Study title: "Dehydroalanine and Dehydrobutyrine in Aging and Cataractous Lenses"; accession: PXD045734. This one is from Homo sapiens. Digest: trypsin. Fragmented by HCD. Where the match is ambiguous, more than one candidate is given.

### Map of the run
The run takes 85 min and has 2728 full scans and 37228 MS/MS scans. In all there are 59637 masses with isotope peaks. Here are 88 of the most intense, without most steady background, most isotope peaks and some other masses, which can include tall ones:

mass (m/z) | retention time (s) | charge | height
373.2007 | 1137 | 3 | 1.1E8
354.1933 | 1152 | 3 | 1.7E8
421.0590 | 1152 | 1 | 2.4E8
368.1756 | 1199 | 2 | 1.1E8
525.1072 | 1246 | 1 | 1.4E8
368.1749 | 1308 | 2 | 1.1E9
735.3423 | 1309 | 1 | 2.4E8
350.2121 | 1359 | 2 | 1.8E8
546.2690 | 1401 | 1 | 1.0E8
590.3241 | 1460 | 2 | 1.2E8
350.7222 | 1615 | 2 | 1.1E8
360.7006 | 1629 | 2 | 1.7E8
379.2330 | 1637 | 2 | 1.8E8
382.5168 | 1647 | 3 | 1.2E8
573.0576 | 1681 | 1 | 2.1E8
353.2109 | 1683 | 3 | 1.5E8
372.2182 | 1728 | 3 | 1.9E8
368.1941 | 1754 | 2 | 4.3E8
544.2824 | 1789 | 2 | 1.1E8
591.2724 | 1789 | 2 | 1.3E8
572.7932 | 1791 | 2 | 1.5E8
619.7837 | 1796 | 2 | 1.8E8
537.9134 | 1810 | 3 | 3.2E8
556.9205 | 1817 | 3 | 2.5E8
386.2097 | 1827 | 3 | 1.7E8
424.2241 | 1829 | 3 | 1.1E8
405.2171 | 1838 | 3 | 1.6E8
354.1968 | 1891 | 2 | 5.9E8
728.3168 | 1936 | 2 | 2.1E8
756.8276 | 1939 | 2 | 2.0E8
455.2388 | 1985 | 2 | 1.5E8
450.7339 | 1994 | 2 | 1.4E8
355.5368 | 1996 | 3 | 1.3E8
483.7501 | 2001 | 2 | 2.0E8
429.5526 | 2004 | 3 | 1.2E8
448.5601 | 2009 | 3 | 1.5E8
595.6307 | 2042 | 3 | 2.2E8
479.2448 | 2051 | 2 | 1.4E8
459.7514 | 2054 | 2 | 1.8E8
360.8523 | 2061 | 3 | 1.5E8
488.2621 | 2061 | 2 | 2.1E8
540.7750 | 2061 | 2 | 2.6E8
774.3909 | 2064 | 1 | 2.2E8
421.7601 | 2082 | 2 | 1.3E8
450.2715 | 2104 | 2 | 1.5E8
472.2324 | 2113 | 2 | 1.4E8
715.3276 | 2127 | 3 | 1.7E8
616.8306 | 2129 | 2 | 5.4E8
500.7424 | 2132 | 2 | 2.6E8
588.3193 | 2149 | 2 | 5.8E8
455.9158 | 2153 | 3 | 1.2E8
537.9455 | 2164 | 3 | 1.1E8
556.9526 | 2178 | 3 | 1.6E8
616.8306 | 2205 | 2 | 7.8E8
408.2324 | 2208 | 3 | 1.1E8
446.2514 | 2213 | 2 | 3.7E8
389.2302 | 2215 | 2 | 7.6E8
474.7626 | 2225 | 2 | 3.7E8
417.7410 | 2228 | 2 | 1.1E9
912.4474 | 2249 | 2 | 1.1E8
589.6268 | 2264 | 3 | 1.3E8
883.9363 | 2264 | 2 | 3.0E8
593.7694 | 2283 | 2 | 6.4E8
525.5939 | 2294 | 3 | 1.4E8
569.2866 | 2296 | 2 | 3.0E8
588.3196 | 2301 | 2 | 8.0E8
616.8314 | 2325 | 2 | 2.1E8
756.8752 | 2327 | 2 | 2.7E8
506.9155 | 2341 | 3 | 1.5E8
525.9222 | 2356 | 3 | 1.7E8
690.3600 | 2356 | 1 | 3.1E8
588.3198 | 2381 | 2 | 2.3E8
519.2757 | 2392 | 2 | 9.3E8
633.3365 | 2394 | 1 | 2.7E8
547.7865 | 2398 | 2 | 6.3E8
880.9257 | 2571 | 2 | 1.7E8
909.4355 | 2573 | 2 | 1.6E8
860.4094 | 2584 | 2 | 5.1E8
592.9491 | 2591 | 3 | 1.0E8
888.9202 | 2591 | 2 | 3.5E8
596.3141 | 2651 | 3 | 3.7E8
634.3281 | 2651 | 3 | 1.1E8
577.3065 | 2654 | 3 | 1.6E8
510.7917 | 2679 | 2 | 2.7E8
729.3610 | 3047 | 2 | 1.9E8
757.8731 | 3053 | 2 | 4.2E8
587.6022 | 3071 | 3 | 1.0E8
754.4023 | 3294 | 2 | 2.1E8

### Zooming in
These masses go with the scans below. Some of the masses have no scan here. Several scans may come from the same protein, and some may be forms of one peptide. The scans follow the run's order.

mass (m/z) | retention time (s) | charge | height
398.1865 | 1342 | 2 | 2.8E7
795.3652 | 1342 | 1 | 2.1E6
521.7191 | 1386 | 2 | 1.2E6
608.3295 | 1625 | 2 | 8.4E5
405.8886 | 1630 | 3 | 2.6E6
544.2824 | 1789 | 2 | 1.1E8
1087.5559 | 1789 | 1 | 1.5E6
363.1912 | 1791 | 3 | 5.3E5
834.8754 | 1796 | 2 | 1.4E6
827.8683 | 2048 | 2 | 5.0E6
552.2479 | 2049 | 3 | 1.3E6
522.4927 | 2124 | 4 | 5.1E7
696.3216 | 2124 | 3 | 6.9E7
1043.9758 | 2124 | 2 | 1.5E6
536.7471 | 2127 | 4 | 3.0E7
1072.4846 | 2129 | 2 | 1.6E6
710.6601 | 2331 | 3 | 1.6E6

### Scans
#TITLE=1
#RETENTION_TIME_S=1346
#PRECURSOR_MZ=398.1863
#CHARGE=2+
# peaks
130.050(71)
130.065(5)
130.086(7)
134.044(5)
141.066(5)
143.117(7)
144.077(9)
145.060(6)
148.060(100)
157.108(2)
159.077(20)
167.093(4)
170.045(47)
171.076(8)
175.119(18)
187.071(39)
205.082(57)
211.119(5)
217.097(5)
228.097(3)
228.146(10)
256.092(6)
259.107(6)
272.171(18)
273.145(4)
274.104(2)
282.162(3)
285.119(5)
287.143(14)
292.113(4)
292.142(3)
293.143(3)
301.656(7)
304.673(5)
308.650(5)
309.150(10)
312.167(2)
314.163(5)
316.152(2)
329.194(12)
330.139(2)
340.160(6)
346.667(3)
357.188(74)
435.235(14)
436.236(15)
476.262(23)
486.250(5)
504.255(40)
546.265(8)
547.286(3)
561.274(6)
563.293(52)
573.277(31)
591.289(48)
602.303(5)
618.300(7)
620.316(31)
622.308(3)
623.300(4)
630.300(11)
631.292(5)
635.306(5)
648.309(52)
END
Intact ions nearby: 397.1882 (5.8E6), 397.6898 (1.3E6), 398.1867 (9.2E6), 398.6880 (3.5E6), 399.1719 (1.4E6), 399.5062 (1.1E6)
Sequence: RAEFSGE [near certain]
Ions assigned:
148.060,y1
357.188,b3
130.050,y1-H2O
205.082,y2
648.309,b6
563.293,a5
591.289,b5
504.255,b4
187.071,y2-H2O
620.316,a6
573.277,b5-H2O
476.262,a4
287.143,b5-H2O 2+
329.194,a3
630.300,b6-H2O
228.146,b2
340.160,b3-NH3
145.060,int SG
211.119,b2-NH3
486.250,b4-H2O
292.113,y3
274.104,y3-H2O

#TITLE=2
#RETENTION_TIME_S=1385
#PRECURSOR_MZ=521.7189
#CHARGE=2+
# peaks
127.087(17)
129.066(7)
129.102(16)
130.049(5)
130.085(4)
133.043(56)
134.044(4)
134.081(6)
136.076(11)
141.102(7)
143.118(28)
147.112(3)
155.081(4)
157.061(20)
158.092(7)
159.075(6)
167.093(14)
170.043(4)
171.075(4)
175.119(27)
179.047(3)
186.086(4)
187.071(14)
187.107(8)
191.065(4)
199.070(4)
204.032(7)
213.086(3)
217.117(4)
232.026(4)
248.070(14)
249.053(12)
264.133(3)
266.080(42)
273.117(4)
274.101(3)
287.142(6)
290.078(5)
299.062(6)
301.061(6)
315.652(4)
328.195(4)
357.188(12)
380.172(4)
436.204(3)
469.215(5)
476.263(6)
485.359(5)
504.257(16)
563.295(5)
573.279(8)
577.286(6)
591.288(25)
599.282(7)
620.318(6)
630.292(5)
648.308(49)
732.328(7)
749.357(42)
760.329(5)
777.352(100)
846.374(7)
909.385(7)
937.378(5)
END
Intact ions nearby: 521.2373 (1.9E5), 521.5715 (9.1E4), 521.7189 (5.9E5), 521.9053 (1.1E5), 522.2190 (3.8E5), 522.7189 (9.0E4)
Compared with scan 1, the neutral mass is about 247.07 Da heavier. Shared peaks include scan 1's b3, b4, b5 and b6.
Sequence: RAEFSGEC[Carbamidomethyl]S [near certain]
Ions assigned:
777.352,b7
133.043,C(cam) immonium
648.308,b6
266.080,y2
749.357,a7
591.288,b5
504.257,b4
248.070,y2-H2O
357.188,b3
573.279,b5-H2O
909.385,a8
620.318,a6
476.263,a4
287.142,b5-H2O 2+
563.295,a5
937.378,b8
760.329,b7-NH3
315.652,b6-H2O 2+
380.172,b7-H2O 2+
274.101,int SGE

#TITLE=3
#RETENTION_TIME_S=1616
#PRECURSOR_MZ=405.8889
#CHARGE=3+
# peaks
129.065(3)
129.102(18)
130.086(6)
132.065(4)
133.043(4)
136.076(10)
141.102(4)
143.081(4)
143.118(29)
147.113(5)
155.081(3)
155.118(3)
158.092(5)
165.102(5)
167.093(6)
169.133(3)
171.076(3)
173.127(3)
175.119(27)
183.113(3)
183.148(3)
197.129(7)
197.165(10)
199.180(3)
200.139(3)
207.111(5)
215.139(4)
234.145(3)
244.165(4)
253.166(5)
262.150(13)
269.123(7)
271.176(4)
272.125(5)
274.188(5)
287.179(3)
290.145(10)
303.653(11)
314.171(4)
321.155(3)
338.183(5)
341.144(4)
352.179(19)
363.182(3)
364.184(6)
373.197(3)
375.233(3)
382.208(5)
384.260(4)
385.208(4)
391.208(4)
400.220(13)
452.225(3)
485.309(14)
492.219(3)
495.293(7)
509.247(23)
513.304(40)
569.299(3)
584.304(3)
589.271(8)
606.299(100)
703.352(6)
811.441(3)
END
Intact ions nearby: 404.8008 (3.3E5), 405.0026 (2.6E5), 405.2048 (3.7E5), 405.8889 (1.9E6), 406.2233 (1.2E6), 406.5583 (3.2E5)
Sequence: KAAELPPGNYR [near certain]
Ions assigned:
606.299,y5
513.304,b5
175.119,y1
509.247,y4
352.179,y6 2+
485.309,a5
400.220,b4
303.653,y5 2+
136.076,Y immonium
589.271,y5-NH3
495.293,b5-H2O
269.123,int PGN
703.352,y6
338.183,y2
272.125,int AAE
382.208,b4-H2O
158.092,y1-NH3
253.166,b3-H2O
143.081,int AA
271.176,b3
314.171,int AEL
385.208,int AAEL
200.139,b2
321.155,y2-NH3
452.225,y3
155.081,int PG
492.219,y4-NH3
183.113,b2-NH3

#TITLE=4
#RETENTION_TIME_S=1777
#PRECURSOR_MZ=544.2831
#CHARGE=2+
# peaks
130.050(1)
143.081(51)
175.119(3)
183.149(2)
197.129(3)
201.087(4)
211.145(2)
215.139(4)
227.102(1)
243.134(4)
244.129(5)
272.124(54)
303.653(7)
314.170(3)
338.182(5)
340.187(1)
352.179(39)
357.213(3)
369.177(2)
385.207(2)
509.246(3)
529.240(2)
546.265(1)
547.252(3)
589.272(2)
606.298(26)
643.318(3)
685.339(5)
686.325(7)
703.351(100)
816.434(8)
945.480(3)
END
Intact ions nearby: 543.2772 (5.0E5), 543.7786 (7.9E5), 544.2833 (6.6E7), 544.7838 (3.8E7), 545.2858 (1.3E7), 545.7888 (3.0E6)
Compared with scan 3, the neutral mass is about 128.09 Da lighter. Shared peaks include that scan's y1, y2, y4, y5, y5 2+, y6 and y6 2+. Moved by the same mass: scan 3's b3 to 143.081 (b2 here), b4 to 272.124 (b3 here), b5 to 385.207 (b4 here).
Sequence: AAELPPGNYR [near certain]
Ions assigned:
703.351,y6
272.124,b3
143.081,b2
352.179,y6 2+
606.298,y5
816.434,y7
686.325,y6-NH3
303.653,y5 2+
338.182,y2
244.129,a3
201.087,int AE
243.134,int EL
215.139,int EL-CO
509.246,y4
945.480,y8
175.119,y1
357.213,a4
314.170,int AEL
385.207,b4
211.145,int LP
529.240,int PPGNY
183.149,int LP-CO
589.272,y5-NH3
340.187,int ELP

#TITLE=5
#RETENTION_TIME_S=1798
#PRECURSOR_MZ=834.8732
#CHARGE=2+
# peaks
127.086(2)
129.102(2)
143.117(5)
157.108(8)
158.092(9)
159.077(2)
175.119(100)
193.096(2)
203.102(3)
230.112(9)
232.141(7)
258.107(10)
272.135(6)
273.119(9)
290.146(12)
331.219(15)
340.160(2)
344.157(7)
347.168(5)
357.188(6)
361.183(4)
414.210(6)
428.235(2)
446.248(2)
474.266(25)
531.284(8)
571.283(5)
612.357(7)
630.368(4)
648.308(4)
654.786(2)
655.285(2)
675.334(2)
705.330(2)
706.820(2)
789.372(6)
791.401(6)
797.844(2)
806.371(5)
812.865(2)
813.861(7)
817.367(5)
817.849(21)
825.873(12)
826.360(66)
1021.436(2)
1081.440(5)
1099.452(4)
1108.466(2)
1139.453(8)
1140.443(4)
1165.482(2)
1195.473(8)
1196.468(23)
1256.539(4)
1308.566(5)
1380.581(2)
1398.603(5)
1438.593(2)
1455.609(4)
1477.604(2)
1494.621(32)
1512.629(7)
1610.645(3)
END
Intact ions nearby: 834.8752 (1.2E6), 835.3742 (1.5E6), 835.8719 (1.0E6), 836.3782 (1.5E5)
Sequence: [Carbamidomethyl]-RAEFSGEC[Carbamidomethyl]SNLADR [toss-up]; alternatively RAE[Carbamidomethyl]FSGEC[Carbamidomethyl]SNLADR [long shot]
The site of the modification is ambiguous.
Ions assigned under the best match:
175.119,y1
826.360,prec-NH3 2+
1494.621,b13
474.266,y4
825.873,prec-H2O 2+
290.146,y2
158.092,y1-NH3
273.119,y2-NH3
157.108,y1-H2O
1195.473,b10
344.157,y3-NH3
272.135,y2-H2O
414.210,b3
1081.440,b9
817.367,y7-H2O
1308.566,b11
571.283,y5-NH3
648.308,b5
1455.609,y13
361.183,y3
1477.604,b13-NH3
1021.436,y9
675.334,y6
1108.466,y10
655.285,b11 2+ 13C
705.330,b6
654.786,b11 2+
1438.593,y13-NH3

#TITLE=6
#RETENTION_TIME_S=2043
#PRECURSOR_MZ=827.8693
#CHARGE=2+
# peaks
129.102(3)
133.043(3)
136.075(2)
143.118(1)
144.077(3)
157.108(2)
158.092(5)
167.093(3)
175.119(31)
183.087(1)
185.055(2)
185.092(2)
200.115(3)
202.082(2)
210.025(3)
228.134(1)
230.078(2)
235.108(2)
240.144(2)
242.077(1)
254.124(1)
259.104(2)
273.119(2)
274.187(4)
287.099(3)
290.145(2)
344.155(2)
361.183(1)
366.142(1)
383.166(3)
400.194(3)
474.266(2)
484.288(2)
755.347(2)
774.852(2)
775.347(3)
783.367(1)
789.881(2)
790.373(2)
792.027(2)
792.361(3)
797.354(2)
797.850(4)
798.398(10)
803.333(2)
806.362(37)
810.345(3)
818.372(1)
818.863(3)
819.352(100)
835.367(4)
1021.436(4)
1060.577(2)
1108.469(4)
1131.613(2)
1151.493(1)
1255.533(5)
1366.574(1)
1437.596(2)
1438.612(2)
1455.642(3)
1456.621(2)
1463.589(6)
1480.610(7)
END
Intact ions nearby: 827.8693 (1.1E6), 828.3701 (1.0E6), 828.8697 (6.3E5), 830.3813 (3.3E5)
Sequence: [Carbamyl]-RAEFSGEC[Carbamidomethyl]SNLADR [very likely]
Ions assigned:
819.352,prec-NH3 2+
175.119,y1
1480.610,b13
1463.589,b13-NH3
158.092,y1-NH3
1255.533,y11
1108.469,y10
1021.436,y9
835.367,y7
383.166,b3-NH3
818.863,prec-H2O 2+
200.115,b1
133.043,C(cam) immonium
400.194,b3
273.119,y2-NH3
290.145,y2
202.082,int SN
474.266,y4
235.108,int FS
344.155,y3-NH3
803.333,b7-NH3
157.108,y1-H2O
1437.596,y13-H2O
254.124,b2-NH3
1366.574,y12-H2O
228.134,int NL
361.183,y3

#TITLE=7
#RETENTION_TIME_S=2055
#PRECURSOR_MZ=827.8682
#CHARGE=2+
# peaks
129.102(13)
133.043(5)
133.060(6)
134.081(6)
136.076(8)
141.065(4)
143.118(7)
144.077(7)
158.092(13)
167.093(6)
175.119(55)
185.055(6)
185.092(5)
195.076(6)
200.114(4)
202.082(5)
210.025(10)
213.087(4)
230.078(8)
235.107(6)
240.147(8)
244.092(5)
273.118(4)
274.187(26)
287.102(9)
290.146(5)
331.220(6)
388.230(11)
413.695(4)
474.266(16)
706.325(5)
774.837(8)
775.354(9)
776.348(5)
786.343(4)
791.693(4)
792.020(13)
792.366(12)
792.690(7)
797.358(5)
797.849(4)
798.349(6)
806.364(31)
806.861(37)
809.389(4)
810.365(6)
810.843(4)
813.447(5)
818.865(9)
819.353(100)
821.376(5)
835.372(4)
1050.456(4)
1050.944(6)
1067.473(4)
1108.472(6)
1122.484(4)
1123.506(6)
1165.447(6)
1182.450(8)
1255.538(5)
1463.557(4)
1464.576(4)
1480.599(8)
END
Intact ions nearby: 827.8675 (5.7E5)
Same precursor as scan 6 and at about the same time. Recurring here: that scan's b1, b13, y1, y2, y4, y7, y10 and y11.
Sequence: [Carbamyl]-RAEFSGEC[Carbamidomethyl]SNLADR [very likely]
Ions assigned:
819.353,prec-NH3 2+
175.119,y1
474.266,y4
158.092,y1-NH3
818.865,prec-H2O 2+
1480.599,b13
1108.472,y10
133.043,C(cam) immonium
1255.538,y11
290.146,y2
835.372,y7
200.114,b1
273.118,y2-NH3

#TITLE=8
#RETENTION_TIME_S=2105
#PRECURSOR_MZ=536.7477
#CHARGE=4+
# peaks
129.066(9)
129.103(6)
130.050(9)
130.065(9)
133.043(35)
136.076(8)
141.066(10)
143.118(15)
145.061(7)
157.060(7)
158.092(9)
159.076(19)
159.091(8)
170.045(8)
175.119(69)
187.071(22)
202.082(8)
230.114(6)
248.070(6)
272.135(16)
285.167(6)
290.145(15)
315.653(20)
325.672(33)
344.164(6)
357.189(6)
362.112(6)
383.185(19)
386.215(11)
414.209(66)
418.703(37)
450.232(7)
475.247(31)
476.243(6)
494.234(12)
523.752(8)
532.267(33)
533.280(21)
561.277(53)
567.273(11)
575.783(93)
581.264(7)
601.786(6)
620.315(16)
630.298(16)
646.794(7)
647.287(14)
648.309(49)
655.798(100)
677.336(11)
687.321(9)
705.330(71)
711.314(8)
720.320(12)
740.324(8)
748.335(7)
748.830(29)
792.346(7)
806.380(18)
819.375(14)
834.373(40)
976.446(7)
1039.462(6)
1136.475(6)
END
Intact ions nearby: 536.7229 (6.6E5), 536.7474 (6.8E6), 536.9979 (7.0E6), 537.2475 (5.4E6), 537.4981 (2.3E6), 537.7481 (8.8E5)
Sequence: [Carbamidomethyl]-RAEFSGEC[Carbamidomethyl]SNLADRGFDR [likely]
Ions assigned:
655.798,y11 2+
575.783,y10 2+
705.330,b6
175.119,y1
414.209,b3
561.277,b4
648.309,b5
834.373,b7
418.703,y7 2+
133.043,C(cam) immonium
325.672,y5 2+
532.267,y9 2+
475.247,y8 2+
748.830,y13 2+
187.071,int GE
533.280,a4
315.653,b5-H2O 2+
383.185,y6 2+
159.076,int GE-CO
806.380,a7
272.135,y2-H2O
620.315,a5
630.298,b5-H2O
290.145,y2
819.375,y7-NH3
647.287,y11-NH3 2+
720.320,y12 2+
494.234,y4
567.273,y10-NH3 2+
386.215,a3
677.336,a6
687.321,b6-H2O
158.092,y1-NH3
202.082,int SN
740.324,y13-NH3 2+
523.752,y9-NH3 2+
711.314,y12-H2O 2+
748.335,y6-NH3
646.794,y11-H2O 2+
145.061,int SG
792.346,y14 2+
362.112,int C[Carbamidomethyl]SN
248.070,int C[Carbamidomethyl]S
285.167,b2
344.164,b6-H2O 2+

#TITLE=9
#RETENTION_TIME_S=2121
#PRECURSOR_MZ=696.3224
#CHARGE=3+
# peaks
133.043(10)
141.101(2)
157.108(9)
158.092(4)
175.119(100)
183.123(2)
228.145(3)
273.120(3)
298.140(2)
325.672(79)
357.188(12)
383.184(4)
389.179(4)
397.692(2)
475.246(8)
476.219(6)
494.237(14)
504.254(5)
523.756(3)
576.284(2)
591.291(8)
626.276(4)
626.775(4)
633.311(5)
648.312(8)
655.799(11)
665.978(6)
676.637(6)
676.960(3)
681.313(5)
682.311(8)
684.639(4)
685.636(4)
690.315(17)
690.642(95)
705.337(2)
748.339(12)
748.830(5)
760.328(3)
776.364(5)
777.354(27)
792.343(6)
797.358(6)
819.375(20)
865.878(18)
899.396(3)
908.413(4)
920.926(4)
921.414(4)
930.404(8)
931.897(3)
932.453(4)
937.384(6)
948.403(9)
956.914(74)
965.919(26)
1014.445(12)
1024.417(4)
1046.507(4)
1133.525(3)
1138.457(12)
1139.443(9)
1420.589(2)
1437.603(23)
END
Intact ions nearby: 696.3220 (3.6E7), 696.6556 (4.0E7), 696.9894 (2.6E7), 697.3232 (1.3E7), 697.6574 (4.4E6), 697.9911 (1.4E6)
Relative to scan 2, this peptide measures about 1044.52 Da heavier. The peaks in common include scan 2's b3, b4, b5, b6, b7 and b8.
Sequence: RAEFSGEC[Carbamidomethyl]SNLADRGFDR [near certain]
Ions assigned:
175.119,y1
690.642,prec-NH3 3+
325.672,y5 2+
956.914,b17 2+
777.354,b7
965.919,y17 2+
1437.603,b13
819.375,y7-NH3
865.878,y15 2+
690.315,prec-H2O 3+
494.237,y4
1138.457,b10
357.188,b3
748.339,y6-NH3
655.799,y11 2+
133.043,C(cam) immonium
157.108,y1-H2O
948.403,b17-NH3 2+
930.404,y16 2+
648.312,b6
475.246,y8 2+
591.291,b5
937.384,b8
476.219,y4-H2O
797.358,b14 2+
792.343,y14 2+
504.254,b4
633.311,y5-NH3
748.830,y13 2+
1024.417,b9
383.184,y6 2+
932.453,y8-NH3
1046.507,y9-NH3
389.179,b7 2+
626.775,b11 2+ 13C
626.276,b11 2+
158.092,y1-NH3
523.756,y9-NH3 2+
273.120,y2-NH3
1133.525,y10-NH3
899.396,b16 2+
228.145,b2
760.328,b7-NH3
1420.589,b13-NH3

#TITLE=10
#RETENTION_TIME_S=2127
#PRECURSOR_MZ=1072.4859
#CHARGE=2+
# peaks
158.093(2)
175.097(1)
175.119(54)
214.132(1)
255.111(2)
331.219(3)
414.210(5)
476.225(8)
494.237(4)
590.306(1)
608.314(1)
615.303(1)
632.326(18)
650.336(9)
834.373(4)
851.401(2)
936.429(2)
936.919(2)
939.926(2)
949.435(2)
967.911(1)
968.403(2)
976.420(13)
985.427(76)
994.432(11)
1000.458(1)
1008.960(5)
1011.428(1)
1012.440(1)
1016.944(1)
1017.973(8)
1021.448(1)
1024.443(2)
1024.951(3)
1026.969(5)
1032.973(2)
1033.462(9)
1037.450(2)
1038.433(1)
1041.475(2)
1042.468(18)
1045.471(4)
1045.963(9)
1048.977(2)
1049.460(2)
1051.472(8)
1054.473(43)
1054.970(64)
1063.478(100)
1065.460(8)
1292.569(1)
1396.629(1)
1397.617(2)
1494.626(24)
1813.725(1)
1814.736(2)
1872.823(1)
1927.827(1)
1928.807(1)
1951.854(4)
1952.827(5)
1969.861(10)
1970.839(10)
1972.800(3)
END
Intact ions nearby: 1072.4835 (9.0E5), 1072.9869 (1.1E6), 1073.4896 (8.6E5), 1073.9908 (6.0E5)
Sequence: [Carbamidomethyl]-RAEFSGEC[Carbamidomethyl]SNLADRGFDR [long shot]; alternatively RAE[Carbamidomethyl]FSGEC[Carbamidomethyl]SNLADRGFDR [long shot]
The site of the modification is ambiguous.
Ions assigned under the best match:
1063.478,prec-H2O 2+
985.427,b17 2+
175.119,y1
1494.626,b13
632.326,y5-H2O
976.420,b17-H2O 2+
1969.861,b17
650.336,y5
476.225,y4-H2O
1952.827,b17-NH3
414.210,b3
494.237,y4
834.373,b7
158.093,y1-NH3
214.132,b1
1292.569,y11-H2O

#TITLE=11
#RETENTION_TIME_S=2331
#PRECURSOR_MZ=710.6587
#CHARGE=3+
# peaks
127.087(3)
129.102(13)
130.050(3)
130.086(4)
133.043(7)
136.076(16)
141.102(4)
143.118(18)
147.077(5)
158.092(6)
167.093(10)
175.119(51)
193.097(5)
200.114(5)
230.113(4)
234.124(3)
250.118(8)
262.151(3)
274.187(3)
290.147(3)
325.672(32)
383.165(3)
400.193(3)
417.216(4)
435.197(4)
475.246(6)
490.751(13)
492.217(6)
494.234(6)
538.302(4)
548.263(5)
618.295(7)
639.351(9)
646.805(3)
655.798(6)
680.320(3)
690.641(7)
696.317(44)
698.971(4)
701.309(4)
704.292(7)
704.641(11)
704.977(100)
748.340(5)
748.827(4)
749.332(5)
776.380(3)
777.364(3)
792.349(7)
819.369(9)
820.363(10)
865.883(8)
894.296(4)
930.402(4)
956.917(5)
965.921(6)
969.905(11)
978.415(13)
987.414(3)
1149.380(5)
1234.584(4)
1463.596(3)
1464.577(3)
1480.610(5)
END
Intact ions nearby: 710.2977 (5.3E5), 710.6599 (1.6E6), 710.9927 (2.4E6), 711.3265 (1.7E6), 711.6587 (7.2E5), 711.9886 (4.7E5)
Relative to scan 9, the neutral mass is about 43.01 Da heavier. Shared peaks include scan 9's y5 2+, y8 2+, y11 2+, y13 2+, y14 2+, y15 2+, y16 2+ and y17 2+. Shifted by that mass, divided by the ion's charge: scan 9's b3 to 400.193, b7 to 820.363, b13 to 1480.610, b17 2+ to 978.415.
Sequence: [Carbamyl]-RAEFSGEC[Carbamidomethyl]SNLADRGFDR [very likely]
Ions assigned:
704.977,prec-NH3 3+
175.119,y1
325.672,y5 2+
978.415,b17 2+
969.905,b17-NH3 2+
820.363,b7
819.369,y7-NH3
865.883,y15 2+
792.349,y14 2+
133.043,C(cam) immonium
158.092,y1-NH3
655.798,y11 2+
494.234,y4
475.246,y8 2+
965.921,y17 2+
748.340,y6-NH3
200.114,b1
956.917,y17-H2O 2+
1480.610,b13
749.332,y13 2+ 13C
930.402,y16 2+
748.827,y13 2+
383.165,b3-NH3
290.147,y2
1463.596,b13-NH3
400.193,b3

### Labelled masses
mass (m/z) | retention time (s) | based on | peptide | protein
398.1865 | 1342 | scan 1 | RAEFSGE | CRYBB1
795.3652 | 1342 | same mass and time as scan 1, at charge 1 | RAEFSGE | CRYBB1
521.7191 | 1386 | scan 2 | RAEFSGEC[Carbamidomethyl]S | CRYBB1
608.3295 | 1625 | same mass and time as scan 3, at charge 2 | KAAELPPGNYR | CRYBB1
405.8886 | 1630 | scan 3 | KAAELPPGNYR | CRYBB1
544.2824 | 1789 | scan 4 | AAELPPGNYR | CRYBB1
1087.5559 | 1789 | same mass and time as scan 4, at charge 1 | AAELPPGNYR | CRYBB1
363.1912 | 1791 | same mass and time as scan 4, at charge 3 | AAELPPGNYR | CRYBB1
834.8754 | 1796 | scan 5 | [Carbamidomethyl]-RAEFSGEC[Carbamidomethyl]SNLADR (uncertain) | CRYBB1, if the peptide is right
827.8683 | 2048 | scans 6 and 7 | [Carbamyl]-RAEFSGEC[Carbamidomethyl]SNLADR | CRYBB1
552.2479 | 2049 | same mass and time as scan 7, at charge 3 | [Carbamyl]-RAEFSGEC[Carbamidomethyl]SNLADR | CRYBB1
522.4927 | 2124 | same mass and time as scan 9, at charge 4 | RAEFSGEC[Carbamidomethyl]SNLADRGFDR | CRYBB1
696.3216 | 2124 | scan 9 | RAEFSGEC[Carbamidomethyl]SNLADRGFDR | CRYBB1
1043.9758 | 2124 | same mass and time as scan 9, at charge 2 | RAEFSGEC[Carbamidomethyl]SNLADRGFDR | CRYBB1
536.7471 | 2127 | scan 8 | [Carbamidomethyl]-RAEFSGEC[Carbamidomethyl]SNLADRGFDR (uncertain) | CRYBB1, if the peptide is right
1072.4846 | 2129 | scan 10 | [Carbamidomethyl]-RAEFSGEC[Carbamidomethyl]SNLADRGFDR (only a guess) | CRYBB1, if the peptide is right
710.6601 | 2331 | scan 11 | [Carbamyl]-RAEFSGEC[Carbamidomethyl]SNLADRGFDR | CRYBB1

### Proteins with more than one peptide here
- Scans 1, 2, 3, 4, 6, 7, 9 and 11: 6 peptides of Beta-crystallin B1 (CRYBB1, P53674). These scans cover residues 50-60 and 73-90 of its 252 residues. Scans 5, 8 and 10 may belong here too.